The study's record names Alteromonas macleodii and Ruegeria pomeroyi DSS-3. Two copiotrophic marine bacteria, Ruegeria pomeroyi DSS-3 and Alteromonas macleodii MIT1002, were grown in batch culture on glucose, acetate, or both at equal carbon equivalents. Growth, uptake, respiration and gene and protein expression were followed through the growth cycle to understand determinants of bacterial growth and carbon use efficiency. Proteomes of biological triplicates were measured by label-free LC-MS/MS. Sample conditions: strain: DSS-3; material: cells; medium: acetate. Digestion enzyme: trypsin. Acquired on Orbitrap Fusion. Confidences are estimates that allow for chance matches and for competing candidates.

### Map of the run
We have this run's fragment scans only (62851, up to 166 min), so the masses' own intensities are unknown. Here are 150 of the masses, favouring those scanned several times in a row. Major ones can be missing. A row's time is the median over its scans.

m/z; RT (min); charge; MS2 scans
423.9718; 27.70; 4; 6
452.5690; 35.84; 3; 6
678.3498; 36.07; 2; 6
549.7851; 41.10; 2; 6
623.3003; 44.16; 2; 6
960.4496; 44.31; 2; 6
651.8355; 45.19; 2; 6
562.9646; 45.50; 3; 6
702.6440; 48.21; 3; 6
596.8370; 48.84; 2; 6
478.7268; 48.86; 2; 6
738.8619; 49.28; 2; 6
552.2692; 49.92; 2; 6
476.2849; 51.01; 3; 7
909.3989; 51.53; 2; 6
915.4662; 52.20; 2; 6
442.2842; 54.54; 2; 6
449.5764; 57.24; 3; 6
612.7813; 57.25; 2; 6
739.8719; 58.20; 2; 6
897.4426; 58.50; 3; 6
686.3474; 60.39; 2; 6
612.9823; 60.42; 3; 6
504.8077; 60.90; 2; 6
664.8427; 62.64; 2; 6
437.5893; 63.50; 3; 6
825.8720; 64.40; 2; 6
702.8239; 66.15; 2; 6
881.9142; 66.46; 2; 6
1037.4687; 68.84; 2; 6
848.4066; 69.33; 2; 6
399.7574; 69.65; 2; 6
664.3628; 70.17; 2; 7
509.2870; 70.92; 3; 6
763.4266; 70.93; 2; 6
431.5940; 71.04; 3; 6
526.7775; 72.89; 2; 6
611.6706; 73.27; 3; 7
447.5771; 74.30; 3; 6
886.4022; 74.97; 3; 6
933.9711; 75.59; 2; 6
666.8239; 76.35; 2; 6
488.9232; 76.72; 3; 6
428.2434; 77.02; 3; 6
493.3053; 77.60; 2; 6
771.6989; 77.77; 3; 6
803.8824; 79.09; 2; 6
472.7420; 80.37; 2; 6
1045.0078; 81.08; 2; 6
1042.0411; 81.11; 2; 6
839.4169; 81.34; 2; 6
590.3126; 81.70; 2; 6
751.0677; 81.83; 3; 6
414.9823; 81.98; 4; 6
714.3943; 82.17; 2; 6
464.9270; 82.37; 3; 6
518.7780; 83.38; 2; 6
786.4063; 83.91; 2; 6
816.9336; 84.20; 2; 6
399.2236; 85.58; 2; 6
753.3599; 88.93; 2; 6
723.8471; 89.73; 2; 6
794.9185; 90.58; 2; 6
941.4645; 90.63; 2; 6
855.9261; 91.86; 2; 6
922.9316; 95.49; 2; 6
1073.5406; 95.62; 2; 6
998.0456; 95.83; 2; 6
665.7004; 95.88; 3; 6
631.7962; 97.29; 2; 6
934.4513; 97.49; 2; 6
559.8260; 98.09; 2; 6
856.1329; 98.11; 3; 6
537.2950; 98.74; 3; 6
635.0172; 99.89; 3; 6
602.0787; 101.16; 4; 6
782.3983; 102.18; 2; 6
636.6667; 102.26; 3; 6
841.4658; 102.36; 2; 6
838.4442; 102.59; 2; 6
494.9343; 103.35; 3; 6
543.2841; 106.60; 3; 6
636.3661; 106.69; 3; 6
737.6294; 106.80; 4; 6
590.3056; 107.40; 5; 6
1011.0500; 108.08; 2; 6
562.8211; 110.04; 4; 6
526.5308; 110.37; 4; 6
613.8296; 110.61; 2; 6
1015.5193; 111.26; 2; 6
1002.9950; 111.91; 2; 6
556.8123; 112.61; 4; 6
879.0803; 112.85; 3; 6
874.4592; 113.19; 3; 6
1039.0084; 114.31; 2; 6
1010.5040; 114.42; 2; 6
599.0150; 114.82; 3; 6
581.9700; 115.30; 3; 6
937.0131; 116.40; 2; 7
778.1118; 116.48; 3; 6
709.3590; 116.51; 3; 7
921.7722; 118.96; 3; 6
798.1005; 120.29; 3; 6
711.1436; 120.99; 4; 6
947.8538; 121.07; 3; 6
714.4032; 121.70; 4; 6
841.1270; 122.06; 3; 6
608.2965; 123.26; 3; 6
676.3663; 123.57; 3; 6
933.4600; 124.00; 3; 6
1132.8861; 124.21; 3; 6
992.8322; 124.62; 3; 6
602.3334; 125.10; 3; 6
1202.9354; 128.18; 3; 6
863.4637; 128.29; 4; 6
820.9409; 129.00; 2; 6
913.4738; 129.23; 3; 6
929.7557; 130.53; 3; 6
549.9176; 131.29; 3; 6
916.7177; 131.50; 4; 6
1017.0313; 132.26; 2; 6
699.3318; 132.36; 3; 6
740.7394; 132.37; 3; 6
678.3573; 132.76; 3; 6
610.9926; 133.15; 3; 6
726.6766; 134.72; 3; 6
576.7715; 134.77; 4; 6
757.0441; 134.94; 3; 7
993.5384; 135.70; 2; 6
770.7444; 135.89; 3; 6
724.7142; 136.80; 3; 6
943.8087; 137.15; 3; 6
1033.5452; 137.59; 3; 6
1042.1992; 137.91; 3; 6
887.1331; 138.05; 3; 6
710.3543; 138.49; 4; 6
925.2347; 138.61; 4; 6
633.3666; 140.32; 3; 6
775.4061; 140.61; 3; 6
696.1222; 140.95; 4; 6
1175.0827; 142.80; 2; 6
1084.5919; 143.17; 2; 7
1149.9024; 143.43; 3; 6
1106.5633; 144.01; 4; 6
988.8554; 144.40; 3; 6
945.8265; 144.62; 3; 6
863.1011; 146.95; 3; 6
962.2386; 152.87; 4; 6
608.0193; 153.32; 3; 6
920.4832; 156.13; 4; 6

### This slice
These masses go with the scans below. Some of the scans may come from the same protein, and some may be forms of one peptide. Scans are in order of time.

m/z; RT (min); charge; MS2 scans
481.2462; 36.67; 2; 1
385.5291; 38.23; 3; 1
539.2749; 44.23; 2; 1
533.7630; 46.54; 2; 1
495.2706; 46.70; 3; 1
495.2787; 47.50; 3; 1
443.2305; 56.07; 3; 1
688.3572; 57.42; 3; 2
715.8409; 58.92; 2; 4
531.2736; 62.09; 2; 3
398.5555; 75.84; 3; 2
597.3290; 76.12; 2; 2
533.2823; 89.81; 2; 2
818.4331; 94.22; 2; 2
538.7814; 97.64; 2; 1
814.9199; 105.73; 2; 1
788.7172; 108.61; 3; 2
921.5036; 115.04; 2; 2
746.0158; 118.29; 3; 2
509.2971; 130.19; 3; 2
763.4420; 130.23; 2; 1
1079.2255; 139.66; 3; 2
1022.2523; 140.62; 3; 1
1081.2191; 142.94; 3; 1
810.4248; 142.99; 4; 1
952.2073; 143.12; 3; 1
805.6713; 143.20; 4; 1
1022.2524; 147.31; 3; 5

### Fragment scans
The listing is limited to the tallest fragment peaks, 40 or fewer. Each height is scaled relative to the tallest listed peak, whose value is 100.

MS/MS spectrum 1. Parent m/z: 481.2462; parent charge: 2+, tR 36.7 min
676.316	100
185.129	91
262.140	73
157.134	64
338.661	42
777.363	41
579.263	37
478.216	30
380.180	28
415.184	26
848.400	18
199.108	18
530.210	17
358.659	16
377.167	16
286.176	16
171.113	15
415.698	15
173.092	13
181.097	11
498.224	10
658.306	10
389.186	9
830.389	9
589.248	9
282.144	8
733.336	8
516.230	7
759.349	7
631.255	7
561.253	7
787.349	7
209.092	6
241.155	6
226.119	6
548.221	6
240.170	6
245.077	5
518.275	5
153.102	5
Interpretation: LATPTTDDK
Reliability: 0.99
Protein: Tryptophan synthase alpha chain (trpA, Q5LV87)
Fragment assignments:
262.140: y2+ +DK
377.167: y3+ +D
478.216: y4+ +T
579.263: y5+ +T
676.316: y6+ +P
338.661: y6++
777.363: y7+ +T
389.186: y7++
848.400: y8+ +A
185.129: b2+ +LA
286.176: b3+ +T
561.253: y5-H2O+
658.306: y6-H2O+
759.349: y7-H2O+
380.180: y7-H2O++
830.389: y8-H2O+
415.698: y8-H2O++
157.134: a2+
171.113: int. TP-CO
173.092: int. AT
181.097: int. TP-H2O
199.108: int. TP
415.184: int. PTTD
530.210: int. PTTDD

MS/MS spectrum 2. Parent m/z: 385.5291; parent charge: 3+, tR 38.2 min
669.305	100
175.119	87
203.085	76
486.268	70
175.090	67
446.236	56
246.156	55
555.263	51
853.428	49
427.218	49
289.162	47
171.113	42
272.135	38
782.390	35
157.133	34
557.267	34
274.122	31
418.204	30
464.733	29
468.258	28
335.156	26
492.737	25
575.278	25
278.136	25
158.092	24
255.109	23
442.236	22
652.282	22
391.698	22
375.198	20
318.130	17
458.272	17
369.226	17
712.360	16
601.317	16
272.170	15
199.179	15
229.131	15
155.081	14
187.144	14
Interpretation: VAMAINHENR
Reliability: 0.99
Protein: Dihydrodipicolinate synthase family protein (SPOA0244, Q5LKY5)
Fragment assignments:
175.119: y1+ +R
289.162: y2+ +N
418.204: y3+ +E
555.263: y4+ +H
278.136: y4++
669.305: y5+ +N
335.156: y5++
782.390: y6+ +I
391.698: y6++
853.428: y7+ +A
427.218: y7++
492.737: y8++ +M
171.113: b2+ +VA
158.092: y1-NH3+
272.135: y2-NH3+
652.282: y5-NH3+
175.090: int. AM-CO
203.085: int. AM
274.122: int. AMA

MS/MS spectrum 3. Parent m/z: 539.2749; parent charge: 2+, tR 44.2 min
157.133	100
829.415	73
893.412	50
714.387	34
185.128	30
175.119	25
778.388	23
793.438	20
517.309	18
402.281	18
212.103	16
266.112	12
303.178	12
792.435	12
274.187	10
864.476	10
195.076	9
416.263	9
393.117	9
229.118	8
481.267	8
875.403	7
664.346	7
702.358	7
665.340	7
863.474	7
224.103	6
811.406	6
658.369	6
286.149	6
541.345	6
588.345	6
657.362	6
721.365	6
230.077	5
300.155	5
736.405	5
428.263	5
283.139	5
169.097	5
Interpretation: ALDGGM(+15.99)TLQR
Reliability: 0.90
Protein: Tryptophan synthase alpha chain (trpA, Q5LV87)
Fragment assignments:
175.119: y1+ +R
303.178: y2+ +Q
416.263: y3+ +L
517.309: y4+ +T
664.346: y5+ +M(+15.99)
721.365: y6+ +G
778.388: y7+ +G
893.412: y8+ +D
185.128: b2+ +AL
300.155: b3+ +D
286.149: y2-NH3+
714.387: y7-CH4SO+
829.415: y8-CH4SO+
875.403: y8-H2O+
157.133: a2+
229.118: int. LD
230.077: int. DGG

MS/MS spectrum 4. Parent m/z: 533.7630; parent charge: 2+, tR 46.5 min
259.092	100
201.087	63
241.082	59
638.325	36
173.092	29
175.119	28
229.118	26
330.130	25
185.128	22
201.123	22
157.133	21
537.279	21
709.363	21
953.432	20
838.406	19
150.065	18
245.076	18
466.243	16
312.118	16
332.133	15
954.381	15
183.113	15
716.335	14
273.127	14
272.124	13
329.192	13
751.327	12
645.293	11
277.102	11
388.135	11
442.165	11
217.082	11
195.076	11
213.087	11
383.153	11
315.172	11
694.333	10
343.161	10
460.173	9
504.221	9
Interpretation: LDEATAAYGR
Reliability: 0.99
Protein: Dihydrodipicolinate synthase family protein (SPOA0244, Q5LKY5)
Fragment assignments:
175.119: y1+ +R
466.243: y4+ +AYG
537.279: y5+ +A
638.325: y6+ +T
709.363: y7+ +A
838.406: y8+ +E
953.432: y9+ +D
229.118: b2+ +LD
201.123: a2+

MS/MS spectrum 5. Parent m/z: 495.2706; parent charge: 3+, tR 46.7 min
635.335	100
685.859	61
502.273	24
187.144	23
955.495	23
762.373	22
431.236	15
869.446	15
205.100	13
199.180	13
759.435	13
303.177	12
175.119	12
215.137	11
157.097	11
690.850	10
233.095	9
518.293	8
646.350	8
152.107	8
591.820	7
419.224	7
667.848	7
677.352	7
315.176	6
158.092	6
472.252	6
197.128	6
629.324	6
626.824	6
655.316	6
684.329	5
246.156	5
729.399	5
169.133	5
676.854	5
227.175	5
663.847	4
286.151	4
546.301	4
Interpretation: LTSARPENIAQAGR
Reliability: 0.99
Protein: tRNA uridine 5-carboxymethylaminomethyl modification enzyme MnmG (mnmG, Q5LWF3)
Fragment assignments:
175.119: y1+ +R
303.177: y3+ +AG
431.236: y4+ +Q
502.273: y5+ +A
729.399: y7+ +NI
955.495: y9+ +PE
591.820: y11++ +AR
635.335: y12++ +S
685.859: y13++ +T
215.137: b2+ +LT
869.446: b8+
158.092: y1-NH3+
286.151: y3-NH3+
676.854: y13-H2O++
677.352: y13-NH3++
197.128: b2-H2O+
187.144: a2+
315.176: int. SAR

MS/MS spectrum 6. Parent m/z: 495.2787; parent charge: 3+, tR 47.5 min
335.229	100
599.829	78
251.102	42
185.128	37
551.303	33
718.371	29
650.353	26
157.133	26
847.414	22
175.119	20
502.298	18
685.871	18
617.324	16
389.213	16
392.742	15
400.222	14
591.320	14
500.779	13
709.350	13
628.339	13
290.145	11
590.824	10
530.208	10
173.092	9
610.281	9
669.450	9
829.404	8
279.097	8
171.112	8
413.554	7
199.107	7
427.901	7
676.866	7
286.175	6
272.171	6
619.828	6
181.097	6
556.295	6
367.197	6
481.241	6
Relative to scan 1, this peptide measures about 522.34 Da heavier. The peaks in common include that scan's b2+ and b3+. Shifted by that mass, divided by the ion's charge: scan 1's y6++ to 599.829 (y10++ here), y7++ to 650.353 (y11++ here).
Interpretation: LATPTTDDKRLPR
Reliability: 0.99
Protein: Tryptophan synthase alpha chain (trpA, Q5LV87)
Fragment assignments:
175.119: y1+ +R
272.171: y2+ +P
669.450: y5+ +KRL
335.229: y5++
392.742: y6++ +D
500.779: y8++ +TD
551.303: y9++ +T
599.829: y10++ +P
400.222: y10+++
650.353: y11++ +T
685.871: y12++ +A
185.128: b2+ +LA
286.175: b3+ +T
590.824: y10-H2O++
591.320: y10-NH3++
676.866: y12-H2O++
157.133: a2+
171.112: int. TP-CO
173.092: int. AT
181.097: int. TP-H2O
199.107: int. TP
530.208: int. PTTDD
Looks chimeric with: DYVENYGK [z=2] - b2+ 279.097, y3+ 367.197, y4+ 481.241, y5+ 610.281, y6+ 709.350

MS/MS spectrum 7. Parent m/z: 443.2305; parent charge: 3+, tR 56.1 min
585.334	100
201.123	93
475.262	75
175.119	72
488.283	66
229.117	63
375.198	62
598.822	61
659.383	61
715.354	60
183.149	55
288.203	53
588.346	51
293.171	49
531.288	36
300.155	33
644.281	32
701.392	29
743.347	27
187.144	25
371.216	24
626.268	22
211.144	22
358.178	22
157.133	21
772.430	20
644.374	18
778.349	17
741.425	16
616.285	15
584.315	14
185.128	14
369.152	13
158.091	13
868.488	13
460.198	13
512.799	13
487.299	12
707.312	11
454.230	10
Interpretation: MGDRPSVPLAER
Reliability: 0.99
Protein: tRNA uridine 5-carboxymethylaminomethyl modification enzyme MnmG (mnmG, Q5LWF3)
Fragment assignments:
175.119: y1+ +R
375.198: y3+ +AE
488.283: y4+ +L
585.334: y5+ +P
293.171: y5++
868.488: y8+ +PSV
512.799: y9++ +R
598.822: y11++ +GD
460.198: b4+
644.281: b6+ +PS
743.347: b7+ +V
158.091: y1-NH3+
626.268: b6-H2O+
616.285: a6+
715.354: a7+

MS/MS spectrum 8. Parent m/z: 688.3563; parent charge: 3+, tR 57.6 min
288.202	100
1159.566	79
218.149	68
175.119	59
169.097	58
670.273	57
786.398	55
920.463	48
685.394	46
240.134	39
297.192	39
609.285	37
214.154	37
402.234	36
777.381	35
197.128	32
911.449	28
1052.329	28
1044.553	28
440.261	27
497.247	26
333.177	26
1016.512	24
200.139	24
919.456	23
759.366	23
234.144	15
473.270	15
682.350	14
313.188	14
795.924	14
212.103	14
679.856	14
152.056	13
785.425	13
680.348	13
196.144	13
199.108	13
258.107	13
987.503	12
Interpretation: QIAC(+57.02)GITHTNAQTHEIIR
Reliability: 0.30
Close rivals: APEAAKPAAPAAPAAPAPSDYK at M+1, 0.15; something else, 0.55
The evidence is split between these peptides.
Protein: tRNA uridine 5-carboxymethylaminomethyl modification enzyme MnmG (mnmG, Q5LWF3), if the peptide is right
Fragment assignments for the leading candidate:
175.119: y1+ +R
288.202: y2+ +I
795.924: y14++
911.449: y16++ +AC(+57.02)
313.188: b3+ +QIA
214.154: a2+
682.350: p-H2O+++

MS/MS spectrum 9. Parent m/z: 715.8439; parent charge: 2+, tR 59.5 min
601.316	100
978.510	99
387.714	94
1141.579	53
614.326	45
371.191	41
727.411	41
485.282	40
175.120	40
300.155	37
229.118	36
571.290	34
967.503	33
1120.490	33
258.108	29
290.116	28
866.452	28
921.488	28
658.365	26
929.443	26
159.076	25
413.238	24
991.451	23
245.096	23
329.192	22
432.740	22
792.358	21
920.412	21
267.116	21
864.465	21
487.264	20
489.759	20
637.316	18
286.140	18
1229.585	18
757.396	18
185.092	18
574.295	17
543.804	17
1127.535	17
Interpretation: SAMYGGHIEGVGPR
Reliability: 0.99
Protein: tRNA uridine 5-carboxymethylaminomethyl modification enzyme MnmG (mnmG, Q5LWF3)
Fragment assignments:
175.120: y1+ +R
329.192: y3+ +GP
485.282: y5+ +GV
614.326: y6+ +E
727.411: y7+ +I
864.465: y8+ +H
432.740: y8++
921.488: y9+ +G
978.510: y10+ +G
489.759: y10++
1141.579: y11+ +Y
571.290: y11++
159.076: b2+ +SA
290.116: b3+ +M
286.140: int. EGV
300.155: int. IEG

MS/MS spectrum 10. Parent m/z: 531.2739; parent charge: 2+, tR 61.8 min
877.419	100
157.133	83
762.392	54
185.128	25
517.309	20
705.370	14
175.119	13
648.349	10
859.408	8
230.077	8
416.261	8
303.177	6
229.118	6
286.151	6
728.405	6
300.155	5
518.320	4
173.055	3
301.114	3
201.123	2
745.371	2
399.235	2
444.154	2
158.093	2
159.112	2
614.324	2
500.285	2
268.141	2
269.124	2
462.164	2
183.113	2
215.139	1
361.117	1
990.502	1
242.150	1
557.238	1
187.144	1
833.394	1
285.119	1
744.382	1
Relative to scan 3, this peptide measures about 16.00 Da lighter. Recurring here: that scan's b2+, b3+, y1+, y2+, y3+ and y4+. Shifted by that mass: scan 3's y5+ to 648.349, y6+ to 705.370, y7+ to 762.392, y8+ to 877.419.
Interpretation: ALDGGMTLQR
Reliability: 0.99
Protein: Tryptophan synthase alpha chain (trpA, Q5LV87)
Fragment assignments:
175.119: y1+ +R
303.177: y2+ +Q
416.261: y3+ +L
517.309: y4+ +T
648.349: y5+ +M
705.370: y6+ +G
762.392: y7+ +G
877.419: y8+ +D
990.502: y9+ +L
185.128: b2+ +AL
300.155: b3+ +D
158.093: y1-NH3+
286.151: y2-NH3+
399.235: y3-NH3+
500.285: y4-NH3+
744.382: y7-H2O+
745.371: y7-NH3+
859.408: y8-H2O+
157.133: a2+
173.055: int. DG
187.144: int. TL-CO
201.123: int. LD-CO
215.139: int. TL
229.118: int. LD
230.077: int. DGG
242.150: int. LQ
361.117: int. DGGM

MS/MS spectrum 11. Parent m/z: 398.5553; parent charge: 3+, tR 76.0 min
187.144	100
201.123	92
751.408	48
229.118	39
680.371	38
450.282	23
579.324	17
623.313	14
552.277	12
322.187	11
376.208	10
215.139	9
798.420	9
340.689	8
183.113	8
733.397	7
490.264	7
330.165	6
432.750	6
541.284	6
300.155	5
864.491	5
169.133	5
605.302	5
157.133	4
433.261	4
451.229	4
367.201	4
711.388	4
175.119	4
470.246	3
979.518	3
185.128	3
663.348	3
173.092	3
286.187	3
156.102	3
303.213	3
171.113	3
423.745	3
Interpretation: TLDLATEFRK
Reliability: 0.99
Protein: Tryptophan synthase alpha chain (trpA, Q5LV87)
Fragment assignments:
303.213: y2+ +RK
450.282: y3+ +F
579.324: y4+ +E
680.371: y5+ +T
340.689: y5++
751.408: y6+ +A
376.208: y6++
864.491: y7+ +L
432.750: y7++
979.518: y8+ +D
490.264: y8++
215.139: b2+ +TL
330.165: b3+ +D
286.187: y2-NH3+
663.348: y5-NH3+
733.397: y6-H2O+
367.201: y6-H2O++
423.745: y7-H2O++
187.144: a2+
157.133: int. LA-CO
173.092: int. AT
185.128: int. LA
201.123: int. LD-CO
229.118: int. LD
300.155: int. DLA

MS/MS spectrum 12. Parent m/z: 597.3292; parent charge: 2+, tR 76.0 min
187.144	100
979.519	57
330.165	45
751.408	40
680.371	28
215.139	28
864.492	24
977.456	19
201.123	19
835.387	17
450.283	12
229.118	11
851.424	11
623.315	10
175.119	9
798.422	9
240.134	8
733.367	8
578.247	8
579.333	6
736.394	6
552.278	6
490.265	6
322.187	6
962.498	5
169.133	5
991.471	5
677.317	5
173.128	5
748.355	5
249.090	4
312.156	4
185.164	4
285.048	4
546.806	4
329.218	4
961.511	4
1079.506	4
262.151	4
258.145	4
The same neutral mass as scan 11, in a different charge state and at about the same time. Shared peaks include that scan's b2+, b3+, y3+, y5+, y6+, y7+, y8+ and y8++.
Interpretation: TLDLATEFRK
Reliability: 0.99
Protein: Tryptophan synthase alpha chain (trpA, Q5LV87)
Fragment assignments:
450.283: y3+ +FRK
680.371: y5+ +TE
751.408: y6+ +A
864.492: y7+ +L
979.519: y8+ +D
490.265: y8++
546.806: y9++ +L
215.139: b2+ +TL
330.165: b3+ +D
961.511: y8-H2O+
962.498: y8-NH3+
312.156: b3-H2O+
187.144: a2+
201.123: int. LD-CO
229.118: int. LD

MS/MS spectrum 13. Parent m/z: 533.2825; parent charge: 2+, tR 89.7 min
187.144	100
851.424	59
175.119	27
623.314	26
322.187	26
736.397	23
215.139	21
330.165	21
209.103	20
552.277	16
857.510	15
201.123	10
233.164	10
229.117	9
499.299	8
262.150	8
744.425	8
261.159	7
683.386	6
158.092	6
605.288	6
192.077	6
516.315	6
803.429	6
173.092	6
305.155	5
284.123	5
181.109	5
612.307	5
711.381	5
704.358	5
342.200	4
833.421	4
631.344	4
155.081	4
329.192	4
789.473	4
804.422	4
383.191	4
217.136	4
Compared with scan 12, the neutral mass is about 128.09 Da lighter. The peaks in common include that scan's b2+ and b3+. Shifted by that mass: that scan's y3+ to 322.187 (y2+ here), y5+ to 552.277 (y4+ here), y6+ to 623.314 (y5+ here), y7+ to 736.397 (y6+ here), y8+ to 851.424 (y7+ here).
Interpretation: TLDLATEFR
Reliability: 0.99
Protein: Tryptophan synthase alpha chain (trpA, Q5LV87)
Fragment assignments:
175.119: y1+ +R
322.187: y2+ +F
552.277: y4+ +TE
623.314: y5+ +A
736.397: y6+ +L
851.424: y7+ +D
215.139: b2+ +TL
330.165: b3+ +D
158.092: y1-NH3+
833.421: y7-H2O+
187.144: a2+
155.081: int. AT-H2O
173.092: int. AT
201.123: int. LD-CO
229.117: int. LD
342.200: int. LDL

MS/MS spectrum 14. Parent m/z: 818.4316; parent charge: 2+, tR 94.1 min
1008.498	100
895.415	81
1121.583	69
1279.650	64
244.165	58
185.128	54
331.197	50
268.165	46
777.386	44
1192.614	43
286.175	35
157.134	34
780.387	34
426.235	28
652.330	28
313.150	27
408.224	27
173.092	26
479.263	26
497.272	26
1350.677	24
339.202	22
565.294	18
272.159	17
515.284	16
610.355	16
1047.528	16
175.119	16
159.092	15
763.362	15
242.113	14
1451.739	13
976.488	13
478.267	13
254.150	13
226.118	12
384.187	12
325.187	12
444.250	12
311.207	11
Interpretation: LATASALLDQSSFSPK
Reliability: 0.99
Protein: tRNA uridine 5-carboxymethylaminomethyl modification enzyme MnmG (mnmG, Q5LWF3)
Fragment assignments:
244.165: y2+ +PK
331.197: y3+ +S
478.267: y4+ +F
565.294: y5+ +S
652.330: y6+ +S
780.387: y7+ +Q
895.415: y8+ +D
1008.498: y9+ +L
1121.583: y10+ +L
1192.614: y11+ +A
1279.650: y12+ +S
1350.677: y13+ +A
1451.739: y14+ +T
185.128: b2+ +LA
286.175: b3+ +T
515.284: b6+ +ASA
763.362: y7-NH3+
268.165: b3-H2O+
339.202: b4-H2O+
426.235: b5-H2O+
497.272: b6-H2O+
610.355: b7-H2O+
157.134: a2+
173.092: int. AT
254.150: int. SAL-H2O
272.159: int. SAL

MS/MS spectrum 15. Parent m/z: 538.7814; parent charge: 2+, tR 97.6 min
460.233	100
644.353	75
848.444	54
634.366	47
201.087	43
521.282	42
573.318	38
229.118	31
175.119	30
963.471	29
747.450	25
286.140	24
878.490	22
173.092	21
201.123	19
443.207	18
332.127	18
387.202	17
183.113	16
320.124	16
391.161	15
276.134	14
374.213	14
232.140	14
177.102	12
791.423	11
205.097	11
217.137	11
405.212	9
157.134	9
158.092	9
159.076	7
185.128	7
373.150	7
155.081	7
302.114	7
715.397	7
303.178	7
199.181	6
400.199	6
Interpretation: LDGFALPMGR
Reliability: 0.99
Protein: tRNA uridine 5-carboxymethylaminomethyl modification enzyme MnmG (mnmG, Q5LWF3)
Fragment assignments:
175.119: y1+ +R
232.140: y2+ +G
460.233: y4+ +PM
573.318: y5+ +L
644.353: y6+ +A
791.423: y7+ +F
848.444: y8+ +G
963.471: y9+ +D
229.118: b2+ +LD
286.140: b3+ +G
158.092: y1-NH3+
443.207: y4-NH3+
201.123: a2+
157.134: int. AL-CO
177.102: int. GF-CO
185.128: int. AL
205.097: int. GF
276.134: int. GFA
320.124: int. DGF
391.161: int. DGFA

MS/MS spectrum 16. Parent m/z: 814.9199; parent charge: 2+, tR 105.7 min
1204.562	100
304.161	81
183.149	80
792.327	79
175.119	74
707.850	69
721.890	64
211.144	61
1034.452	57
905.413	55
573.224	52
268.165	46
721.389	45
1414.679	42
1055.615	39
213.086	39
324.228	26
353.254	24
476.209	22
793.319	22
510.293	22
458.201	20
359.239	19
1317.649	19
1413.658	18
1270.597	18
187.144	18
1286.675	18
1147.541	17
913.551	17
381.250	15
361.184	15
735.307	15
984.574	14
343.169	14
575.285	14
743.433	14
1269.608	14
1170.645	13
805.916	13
Interpretation: LTPLGLELGC(+57.02)VGDER
Reliability: 0.99
Protein: tRNA uridine 5-carboxymethylaminomethyl modification enzyme MnmG (mnmG, Q5LWF3)
Fragment assignments:
175.119: y1+ +R
304.161: y2+ +E
476.209: y4+ +GD
575.285: y5+ +V
735.307: y6+ +C(+57.02)
792.327: y7+ +G
905.413: y8+ +L
1034.452: y9+ +E
1147.541: y10+ +L
1204.562: y11+ +G
1317.649: y12+ +L
1414.679: y13+ +P
707.850: y13++
458.201: y4-H2O+
187.144: a2+
805.916: p-H2O++
183.149: int. PL-CO
211.144: int. PL
268.165: int. PLG
381.250: int. PLGL
510.293: int. PLGLE
Looks chimeric with: ADRDDAAVAAALEALR [z=2] - b3+ 343.169, y3+ 359.239, b5+ 573.224, y9+ 913.551, y11+ 1055.615, y12+ 1170.645, b13+ 1269.608

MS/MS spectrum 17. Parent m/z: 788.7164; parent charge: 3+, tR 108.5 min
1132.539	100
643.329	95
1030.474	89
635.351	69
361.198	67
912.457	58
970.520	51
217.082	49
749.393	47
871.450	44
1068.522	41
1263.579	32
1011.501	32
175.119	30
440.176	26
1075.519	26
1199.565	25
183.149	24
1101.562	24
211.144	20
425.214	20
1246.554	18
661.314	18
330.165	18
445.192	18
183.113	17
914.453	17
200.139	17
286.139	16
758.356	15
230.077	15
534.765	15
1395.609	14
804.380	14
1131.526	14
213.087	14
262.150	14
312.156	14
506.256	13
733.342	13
Interpretation: KTDNTTPIVMMGYYNPIYSR
Reliability: 0.99
Protein: Tryptophan synthase alpha chain (trpA, Q5LV87)
Fragment assignments:
175.119: y1+ +R
262.150: y2+ +S
425.214: y3+ +Y
635.351: y5+ +PI
749.393: y6+ +N
912.457: y7+ +Y
1075.519: y8+ +Y
1132.539: y9+ +G
1263.579: y10+ +M
661.314: b6+
871.450: b8+ +PI
970.520: b9+ +V
1101.562: b10+ +M
1246.554: y10-NH3+
183.149: int. PI-CO
211.144: int. PI
217.082: int. TD
230.077: int. DN

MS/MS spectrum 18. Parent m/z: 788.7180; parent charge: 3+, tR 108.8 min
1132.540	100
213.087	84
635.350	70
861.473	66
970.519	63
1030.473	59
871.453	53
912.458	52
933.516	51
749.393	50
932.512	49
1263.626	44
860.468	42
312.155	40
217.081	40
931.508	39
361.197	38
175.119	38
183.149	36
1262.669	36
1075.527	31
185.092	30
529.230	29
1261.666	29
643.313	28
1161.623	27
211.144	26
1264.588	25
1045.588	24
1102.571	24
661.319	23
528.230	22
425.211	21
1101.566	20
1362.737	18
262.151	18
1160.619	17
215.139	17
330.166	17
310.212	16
The same precursor as scan 17 and at about the same time. Recurring here: that scan's y1+, y2+, y3+, y5+, y6+, y7+, y8+ and y9+.
Interpretation: KTDNTTPIVMMGYYNPIYSR
Reliability: 0.99
Protein: Tryptophan synthase alpha chain (trpA, Q5LV87)
Fragment assignments:
175.119: y1+ +R
262.151: y2+ +S
425.211: y3+ +Y
635.350: y5+ +PI
749.393: y6+ +N
912.458: y7+ +Y
1075.527: y8+ +Y
1132.540: y9+ +G
661.319: b6+
871.453: b8+ +PI
970.519: b9+ +V
1101.566: b10+ +M
310.212: int. PIV
1102.571: b10+ isotope

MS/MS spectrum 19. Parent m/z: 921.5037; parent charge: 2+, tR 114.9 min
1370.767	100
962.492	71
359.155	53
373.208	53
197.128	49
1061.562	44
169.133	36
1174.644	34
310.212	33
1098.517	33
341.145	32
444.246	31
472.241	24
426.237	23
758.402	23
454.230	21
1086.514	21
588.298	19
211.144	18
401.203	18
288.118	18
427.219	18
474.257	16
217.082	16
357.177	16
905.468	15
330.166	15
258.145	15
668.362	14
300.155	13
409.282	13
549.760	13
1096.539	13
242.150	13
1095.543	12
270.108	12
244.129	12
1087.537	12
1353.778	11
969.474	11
Interpretation: AATDLPVIVGFGINTPEK
Reliability: 0.99
Protein: Tryptophan synthase alpha chain (trpA, Q5LV87)
Fragment assignments:
373.208: y3+ +PEK
474.257: y4+ +T
588.298: y5+ +N
758.402: y7+ +GI
905.468: y8+ +F
962.492: y9+ +G
1061.562: y10+ +V
1174.644: y11+ +I
1370.767: y13+ +PV
244.129: b3+ +AAT
359.155: b4+ +D
472.241: b5+ +L
668.362: b7+ +PV
258.145: y2-H2O+
341.145: b4-H2O+
454.230: b5-H2O+
444.246: a5+
169.133: int. PV-CO
197.128: int. PV
211.144: int. LP
217.082: int. TD
270.108: int. ATD-H2O
288.118: int. ATD
310.212: int. LPV
330.166: int. TDL
401.203: int. ATDL
409.282: int. PVIV
426.237: int. INTP
427.219: int. TDLP

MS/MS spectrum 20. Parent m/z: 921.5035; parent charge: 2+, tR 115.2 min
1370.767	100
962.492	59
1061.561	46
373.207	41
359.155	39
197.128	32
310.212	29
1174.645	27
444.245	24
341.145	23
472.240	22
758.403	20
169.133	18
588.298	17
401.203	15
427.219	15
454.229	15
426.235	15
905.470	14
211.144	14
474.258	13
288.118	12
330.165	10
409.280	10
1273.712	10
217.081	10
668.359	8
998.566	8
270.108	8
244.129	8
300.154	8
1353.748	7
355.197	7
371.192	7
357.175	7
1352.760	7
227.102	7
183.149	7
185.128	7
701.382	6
The same precursor as scan 19 and at about the same time. Shared peaks include scan 19's y4+, y5+, y7+, y8+, y9+, y10+, y11+ and y13+.
Interpretation: AATDLPVIVGFGINTPEK
Reliability: 0.99
Protein: Tryptophan synthase alpha chain (trpA, Q5LV87)
Fragment assignments:
373.207: y3+ +PEK
474.258: y4+ +T
588.298: y5+ +N
701.382: y6+ +I
758.403: y7+ +G
905.470: y8+ +F
962.492: y9+ +G
1061.561: y10+ +V
1174.645: y11+ +I
1273.712: y12+ +V
1370.767: y13+ +P
244.129: b3+ +AAT
359.155: b4+ +D
472.240: b5+ +L
668.359: b7+ +PV
355.197: y3-H2O+
1352.760: y13-H2O+
1353.748: y13-NH3+
341.145: b4-H2O+
454.229: b5-H2O+
444.245: a5+
169.133: int. PV-CO
183.149: int. LP-CO
197.128: int. PV
211.144: int. LP
217.081: int. TD
227.102: int. PE
270.108: int. ATD-H2O
288.118: int. ATD
310.212: int. LPV
330.165: int. TDL
401.203: int. ATDL
409.280: int. PVIV
426.235: int. INTP
427.219: int. TDLP

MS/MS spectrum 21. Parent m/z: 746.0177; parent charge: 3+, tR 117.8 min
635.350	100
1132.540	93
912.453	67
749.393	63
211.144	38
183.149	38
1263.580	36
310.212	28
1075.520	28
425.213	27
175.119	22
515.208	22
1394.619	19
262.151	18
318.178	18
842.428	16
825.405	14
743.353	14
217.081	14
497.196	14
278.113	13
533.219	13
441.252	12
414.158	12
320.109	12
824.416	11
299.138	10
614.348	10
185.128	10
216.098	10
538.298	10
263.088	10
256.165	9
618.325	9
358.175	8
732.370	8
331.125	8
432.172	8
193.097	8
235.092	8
Relative to scan 17, this peptide measures about 128.10 Da lighter. Recurring here: that scan's y2+, y3+, y5+, y6+, y7+, y8+, y9+ and y10+. Moved by the same mass: that scan's b6+ to 533.219 (b5+ here), b8+ to 743.353 (b7+ here), b9+ to 842.428 (b8+ here).
Interpretation: TDNTTPIVMMGYYNPIYSR
Reliability: 0.99
Protein: Tryptophan synthase alpha chain (trpA, Q5LV87)
Fragment assignments:
175.119: y1+ +R
262.151: y2+ +S
425.213: y3+ +Y
538.298: y4+ +I
635.350: y5+ +P
318.178: y5++
749.393: y6+ +N
912.453: y7+ +Y
1075.520: y8+ +Y
1132.540: y9+ +G
1263.580: y10+ +M
1394.619: y11+ +M
217.081: b2+ +TD
331.125: b3+ +N
432.172: b4+ +T
533.219: b5+ +T
743.353: b7+ +PI
842.428: b8+ +V
618.325: y5-NH3+
732.370: y6-NH3+
414.158: b4-H2O+
515.208: b5-H2O+
824.416: b8-H2O+
825.405: b8-NH3+
183.149: int. PI-CO
211.144: int. PI
216.098: int. NT
235.092: int. MM-CO
263.088: int. MM
278.113: int. YN
310.212: int. PIV
320.109: int. MMG
441.252: int. PIVM

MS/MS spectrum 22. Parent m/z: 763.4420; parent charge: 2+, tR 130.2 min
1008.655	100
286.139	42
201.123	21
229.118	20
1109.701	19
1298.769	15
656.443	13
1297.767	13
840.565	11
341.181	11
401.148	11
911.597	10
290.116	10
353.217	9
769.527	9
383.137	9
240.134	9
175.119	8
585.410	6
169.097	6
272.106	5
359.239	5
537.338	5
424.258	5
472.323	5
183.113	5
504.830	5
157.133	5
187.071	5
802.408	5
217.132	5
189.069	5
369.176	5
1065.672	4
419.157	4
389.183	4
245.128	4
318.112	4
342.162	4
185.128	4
Interpretation: VEGMTPAALALILAR
Reliability: 0.99
Protein: tRNA uridine 5-carboxymethylaminomethyl modification enzyme MnmG (mnmG, Q5LWF3)
Fragment assignments:
175.119: y1+ +R
359.239: y3+ +LA
472.323: y4+ +I
585.410: y5+ +L
656.443: y6+ +A
769.527: y7+ +L
840.565: y8+ +A
911.597: y9+ +A
1008.655: y10+ +P
504.830: y10++
1109.701: y11+ +T
1297.767: y13+ +GM
229.118: b2+ +VE
286.139: b3+ +G
201.123: a2+
157.133: int. AL-CO
169.097: int. PA
185.128: int. AL
187.071: int. EG
189.069: int. GM
240.134: int. PAA
272.106: int. GMT-H2O
290.116: int. GMT
318.112: int. EGM
341.181: int. TPAA
353.217: int. PAAL
419.157: int. EGMT
537.338: int. PAALAL
1298.769: y13+ isotope

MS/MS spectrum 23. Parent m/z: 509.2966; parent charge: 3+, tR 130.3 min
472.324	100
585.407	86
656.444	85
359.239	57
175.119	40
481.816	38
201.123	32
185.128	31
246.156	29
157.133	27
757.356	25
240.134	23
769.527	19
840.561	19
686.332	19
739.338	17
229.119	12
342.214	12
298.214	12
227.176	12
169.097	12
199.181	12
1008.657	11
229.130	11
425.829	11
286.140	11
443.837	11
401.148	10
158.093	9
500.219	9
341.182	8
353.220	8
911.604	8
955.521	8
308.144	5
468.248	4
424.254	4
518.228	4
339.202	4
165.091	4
Same neutral mass as scan 22, in a different charge state and at about the same time. Recurring here: scan 22's y3+, y4+, y5+, y6+, y7+, y8+, y9+ and y10+.
Interpretation: VEGMTPAALALILAR
Reliability: 0.99
Protein: tRNA uridine 5-carboxymethylaminomethyl modification enzyme MnmG (mnmG, Q5LWF3)
Fragment assignments:
175.119: y1+ +R
246.156: y2+ +A
359.239: y3+ +L
472.324: y4+ +I
585.407: y5+ +L
656.444: y6+ +A
769.527: y7+ +L
840.561: y8+ +A
911.604: y9+ +A
1008.657: y10+ +P
229.119: b2+ +VE
286.140: b3+ +G
518.228: b5+ +MT
757.356: b8+ +PAA
158.093: y1-NH3+
229.130: y2-NH3+
342.214: y3-NH3+
500.219: b5-H2O+
739.338: b8-H2O+
201.123: a2+
157.133: int. AL-CO
169.097: int. PA
185.128: int. AL
199.181: int. LI-CO
227.176: int. LI
240.134: int. PAA
298.214: int. LAL
341.182: int. TPAA
353.220: int. PAAL
424.254: int. PAALA

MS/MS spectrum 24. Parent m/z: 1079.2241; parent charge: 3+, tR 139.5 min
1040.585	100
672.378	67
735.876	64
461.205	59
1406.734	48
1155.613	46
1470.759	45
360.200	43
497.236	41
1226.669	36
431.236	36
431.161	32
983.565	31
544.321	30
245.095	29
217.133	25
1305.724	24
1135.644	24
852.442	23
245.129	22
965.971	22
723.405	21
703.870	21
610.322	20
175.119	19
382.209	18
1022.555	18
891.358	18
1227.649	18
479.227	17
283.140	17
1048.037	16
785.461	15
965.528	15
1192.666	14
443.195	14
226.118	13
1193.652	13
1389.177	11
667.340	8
Interpretation: GLPGAGVDIIELGLPFTDPM(+15.99)ADGPTIQLAGQR
Reliability: 0.99
Protein: Tryptophan synthase alpha chain (trpA, Q5LV87)
Fragment assignments:
175.119: y1+ +R
360.200: y3+ +GQ
431.236: y4+ +A
544.321: y5+ +L
672.378: y6+ +Q
785.461: y7+ +I
983.565: y9+ +PT
1040.585: y10+ +G
1155.613: y11+ +D
1470.759: y14+ +PM(+15.99)A
735.876: y14++
965.971: y18++
667.340: b8+
1022.555: b11+ +IIE
1135.644: b12+ +L
1192.666: b13+ +G
1305.724: b14+ +L
1406.734: y14-CH4SO+
703.870: y14-CH4SO++
217.133: int. PF-CO
226.118: int. PGA
245.095: int. PM(+15.99)
245.129: int. PF
283.140: int. PGAG
382.209: int. PGAGV
431.161: int. DPM(+15.99)A
461.205: int. PFTD
497.236: int. PGAGVD

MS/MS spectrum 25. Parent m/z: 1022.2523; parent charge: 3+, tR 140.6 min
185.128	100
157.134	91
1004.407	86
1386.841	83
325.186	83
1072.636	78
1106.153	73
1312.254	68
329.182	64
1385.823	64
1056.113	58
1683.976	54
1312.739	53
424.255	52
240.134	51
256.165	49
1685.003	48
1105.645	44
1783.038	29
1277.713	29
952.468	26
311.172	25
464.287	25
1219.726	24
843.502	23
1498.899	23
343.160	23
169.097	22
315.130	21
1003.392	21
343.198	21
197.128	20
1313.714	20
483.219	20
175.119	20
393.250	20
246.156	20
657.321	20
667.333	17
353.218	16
Interpretation: AIASVADGAVVGSAIVGQIGAGKPVAEVLAFVK
Reliability: 0.90
Protein: Tryptophan synthase alpha chain (trpA, Q5LV87)
Fragment assignments:
393.250: y3+ +FVK
197.128: y3++
464.287: y4+ +A
1072.636: y10+
1385.823: y14+
1498.899: y15+ +I
1683.976: y17+ +GQ
1783.038: y18+ +V
1056.113: y22++
1105.645: y23++ +V
1312.254: y28++
185.128: b2+ +AI
256.165: b3+ +A
343.198: b4+ +S
325.186: b4-H2O+
424.255: b5-H2O+
157.134: a2+
315.130: int. ADGA
329.182: int. ASVA
343.160: int. VADG
1106.153: y23++ isotope

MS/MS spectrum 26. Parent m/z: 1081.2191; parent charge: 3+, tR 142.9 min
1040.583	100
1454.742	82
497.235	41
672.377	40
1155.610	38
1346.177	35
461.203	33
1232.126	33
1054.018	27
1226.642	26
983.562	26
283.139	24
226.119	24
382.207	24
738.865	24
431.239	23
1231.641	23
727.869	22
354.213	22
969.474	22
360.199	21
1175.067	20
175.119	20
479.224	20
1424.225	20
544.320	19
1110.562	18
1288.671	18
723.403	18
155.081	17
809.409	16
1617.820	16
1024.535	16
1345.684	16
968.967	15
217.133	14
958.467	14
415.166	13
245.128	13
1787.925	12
Relative to scan 24, the neutral mass is about 5.99 Da heavier. The peaks in common include scan 24's y1+, y3+, y4+, y5+, y6+, y9+, y10+ and y11+. Shifted by that mass, divided by the ion's charge: scan 24's y18++ to 968.967.
Interpretation: GLPGAGVDIIELGLPFTDPMADGPTIQLAGQR with a sodium ion in place of a proton (+21.982 Da); the site is not settled
Reliability: 0.90
Protein: Tryptophan synthase alpha chain (trpA, Q5LV87)
Fragment assignments:
175.119: y1+ +R
360.199: y3+ +GQ
431.239: y4+ +A
544.320: y5+ +L
672.377: y6+ +Q
983.562: y9+ +PTI
1040.583: y10+ +G
1155.610: y11+ +D
1226.642: y12+ +A
1454.742: y14+ +PM
727.869: y14++
968.967: y18++
1054.018: y20++ +GL
1110.562: y21++ +L
1175.067: y22++ +E
1231.641: y23++ +I
1345.684: y25++ +DI
1787.925: b18+
155.081: int. PG
217.133: int. PF-CO
226.119: int. PGA
245.128: int. PF
283.139: int. PGAG
382.207: int. PGAGV
415.166: int. PMAD
497.235: int. PGAGVD
969.474: y18++ isotope
1346.177: y25++ isotope

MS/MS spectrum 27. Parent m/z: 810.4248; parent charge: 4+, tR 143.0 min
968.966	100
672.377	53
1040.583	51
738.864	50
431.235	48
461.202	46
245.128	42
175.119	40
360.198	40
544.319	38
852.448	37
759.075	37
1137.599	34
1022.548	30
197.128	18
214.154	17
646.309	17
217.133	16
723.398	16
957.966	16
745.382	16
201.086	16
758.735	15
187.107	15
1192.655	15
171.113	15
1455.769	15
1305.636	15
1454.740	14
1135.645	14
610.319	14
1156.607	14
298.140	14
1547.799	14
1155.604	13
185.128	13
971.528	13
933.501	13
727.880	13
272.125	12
Interpretation: GLPGAGVDIIELGLPFTDPM(+15.99)ADGPTIQLAGQR at M+3
Reliability: 0.85
Close rivals: something else, 0.15
Protein: Tryptophan synthase alpha chain (trpA, Q5LV87)
Fragment assignments:
175.119: y1+ +R
360.198: y3+ +GQ
431.235: y4+ +A
544.319: y5+ +L
672.377: y6+ +Q
1040.583: y10+
1155.604: y11+ +D
171.113: b2+ +GL
1022.548: b11+
1192.655: b13+ +LG
1137.599: y11-H2O+
272.125: int. GVD
461.202: int. PFTD
1156.607: y11+ isotope

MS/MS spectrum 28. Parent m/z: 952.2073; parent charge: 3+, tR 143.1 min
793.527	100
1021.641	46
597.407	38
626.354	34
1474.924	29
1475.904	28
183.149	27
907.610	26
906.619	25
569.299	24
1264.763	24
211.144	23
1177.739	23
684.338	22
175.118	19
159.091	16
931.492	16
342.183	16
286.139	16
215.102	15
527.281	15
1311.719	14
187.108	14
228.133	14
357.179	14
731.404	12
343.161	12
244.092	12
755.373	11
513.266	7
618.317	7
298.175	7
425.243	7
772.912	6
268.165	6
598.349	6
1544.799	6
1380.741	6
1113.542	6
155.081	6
Interpretation: AVGEVGIPIMVQDAPLSGVDLPVPLLVR
Reliability: 0.90
Protein: Dihydrodipicolinate synthase family protein (SPOA0244, Q5LKY5)
Fragment assignments:
175.118: y1+ +R
597.407: y5+
793.527: y7+ +PV
906.619: y8+ +L
1021.641: y9+ +D
1177.739: y11+ +GV
1264.763: y12+ +S
1474.924: y14+ +PL
228.133: b3+ +AVG
357.179: b4+ +E
513.266: b6+ +VG
626.354: b7+ +I
1380.741: b14+
183.149: int. IP-CO
187.108: int. VD-CO
211.144: int. IP
215.102: int. VD
244.092: int. QD
268.165: int. GIP
286.139: int. VGE
298.175: int. PLS
342.183: int. PIM
343.161: int. VQD
425.243: int. VDLP
684.338: int. PIMVQD

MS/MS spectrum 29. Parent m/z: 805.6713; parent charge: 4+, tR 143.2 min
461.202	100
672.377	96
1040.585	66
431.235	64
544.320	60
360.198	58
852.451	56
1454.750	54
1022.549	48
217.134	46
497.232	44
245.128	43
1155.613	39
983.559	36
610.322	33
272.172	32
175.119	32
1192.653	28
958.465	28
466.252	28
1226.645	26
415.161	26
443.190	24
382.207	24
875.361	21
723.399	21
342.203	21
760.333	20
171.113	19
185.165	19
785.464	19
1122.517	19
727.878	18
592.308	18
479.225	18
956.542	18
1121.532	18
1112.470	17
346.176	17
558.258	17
Compared with scan 24, this peptide measures about 15.99 Da lighter. Shared peaks include that scan's y3+, y4+, y5+, y6+, y7+, y9+, y10+ and y11+. Shifted by that mass, divided by the ion's charge: scan 24's y14+ to 1454.750, y14++ to 727.878.
Interpretation: GLPGAGVDIIELGLPFTDPMADGPTIQLAGQR
Reliability: 0.90
Protein: Tryptophan synthase alpha chain (trpA, Q5LV87)
Fragment assignments:
175.119: y1+ +R
360.198: y3+ +GQ
431.235: y4+ +A
544.320: y5+ +L
672.377: y6+ +Q
785.464: y7+ +I
983.559: y9+ +PT
1040.585: y10+ +G
1155.613: y11+ +D
1226.645: y12+ +A
1454.750: y14+ +PM
727.878: y14++
171.113: b2+ +GL
1022.549: b11+
1192.653: b13+ +LG
217.134: int. PF-CO
245.128: int. PF
342.203: int. DII
346.176: int. PFT
382.207: int. PGAGV
415.161: int. DPMA
461.202: int. PFTD
497.232: int. PGAGVD
558.258: int. PFTDP

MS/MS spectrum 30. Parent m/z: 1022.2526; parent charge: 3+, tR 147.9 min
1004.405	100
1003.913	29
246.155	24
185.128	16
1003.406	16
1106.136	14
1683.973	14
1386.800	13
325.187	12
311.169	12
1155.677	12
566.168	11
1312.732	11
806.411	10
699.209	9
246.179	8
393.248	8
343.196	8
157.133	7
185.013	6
Same precursor as scan 25, but 7 min later. Shared peaks include that scan's b2+, b4+, y3+ and y17+.
Interpretation: AIASVADGAVVGSAIVGQIGAGKPVAEVLAFVK
Reliability: 0.60
Close rivals: something else, 0.40
Protein: Tryptophan synthase alpha chain (trpA, Q5LV87), if the peptide is right
Fragment assignments:
246.179: y2+ +VK
393.248: y3+ +F
1683.973: y17+
185.128: b2+ +AI
343.196: b4+ +AS
325.187: b4-H2O+
157.133: a2+

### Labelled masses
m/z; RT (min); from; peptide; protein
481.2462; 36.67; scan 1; LATPTTDDK; trpA
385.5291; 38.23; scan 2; VAMAINHENR; Dihydrodipicolinate synthase family protein (Q5LKY5)
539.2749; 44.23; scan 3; ALDGGM(+15.99)TLQR; trpA
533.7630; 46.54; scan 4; LDEATAAYGR; Dihydrodipicolinate synthase family protein (Q5LKY5)
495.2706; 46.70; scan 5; LTSARPENIAQAGR; mnmG
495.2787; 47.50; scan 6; LATPTTDDKRLPR; trpA
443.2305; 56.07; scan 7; MGDRPSVPLAER; mnmG
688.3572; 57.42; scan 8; QIAC(+57.02)GITHTNAQTHEIIR (only a guess); mnmG, if the peptide is right
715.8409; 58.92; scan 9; SAMYGGHIEGVGPR; mnmG
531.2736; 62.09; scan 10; ALDGGMTLQR; trpA
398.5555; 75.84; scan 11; TLDLATEFRK; trpA
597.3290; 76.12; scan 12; TLDLATEFRK; trpA
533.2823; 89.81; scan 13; TLDLATEFR; trpA
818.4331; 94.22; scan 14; LATASALLDQSSFSPK; mnmG
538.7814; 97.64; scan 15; LDGFALPMGR; mnmG
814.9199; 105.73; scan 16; LTPLGLELGC(+57.02)VGDER; mnmG
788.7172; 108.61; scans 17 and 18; KTDNTTPIVMMGYYNPIYSR; trpA
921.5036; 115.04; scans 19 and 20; AATDLPVIVGFGINTPEK; trpA
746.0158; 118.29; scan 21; TDNTTPIVMMGYYNPIYSR; trpA
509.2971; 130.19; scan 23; VEGMTPAALALILAR; mnmG
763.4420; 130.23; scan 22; VEGMTPAALALILAR; mnmG
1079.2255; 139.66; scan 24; GLPGAGVDIIELGLPFTDPM(+15.99)ADGPTIQLAGQR; trpA
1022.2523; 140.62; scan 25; AIASVADGAVVGSAIVGQIGAGKPVAEVLAFVK; trpA
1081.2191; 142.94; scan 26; GLPGAGVDIIELGLPFTDPMADGPTIQLAGQR plus a sodium ion in place of a proton (+21.982 Da), site not determined; trpA
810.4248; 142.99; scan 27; GLPGAGVDIIELGLPFTDPM(+15.99)ADGPTIQLAGQR at M+3; trpA
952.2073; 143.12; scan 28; AVGEVGIPIMVQDAPLSGVDLPVPLLVR; Dihydrodipicolinate synthase family protein (Q5LKY5)
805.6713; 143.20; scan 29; GLPGAGVDIIELGLPFTDPMADGPTIQLAGQR; trpA
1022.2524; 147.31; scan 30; AIASVADGAVVGSAIVGQIGAGKPVAEVLAFVK (uncertain); trpA, if the peptide is right

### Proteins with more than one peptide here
- Scans 1, 3, 6, 10, 11, 12, 13, 17, 18, 19, 20, 21, 24, 25, 26, 27 and 29: 10 peptides of Tryptophan synthase alpha chain (trpA, Q5LV87). These scans cover residues 39-109, 153-165, 202-219 and 222-254 of its 263 residues. Scan 30 may belong here too.
- Scans 2, 4 and 28: 3 peptides of Dihydrodipicolinate synthase family protein (SPOA0244, Q5LKY5). These scans cover residues 127-154 and 232-251 of its 304 residues.
- Scans 5, 7, 9, 14, 15, 16, 22 and 23: 7 peptides of tRNA uridine 5-carboxymethylaminomethyl modification enzyme MnmG (mnmG, Q5LWF3). These scans cover residues 174-195, 260-273, 446-460, 471-486 and 584-612 of its 622 residues. Scan 8 may belong here too.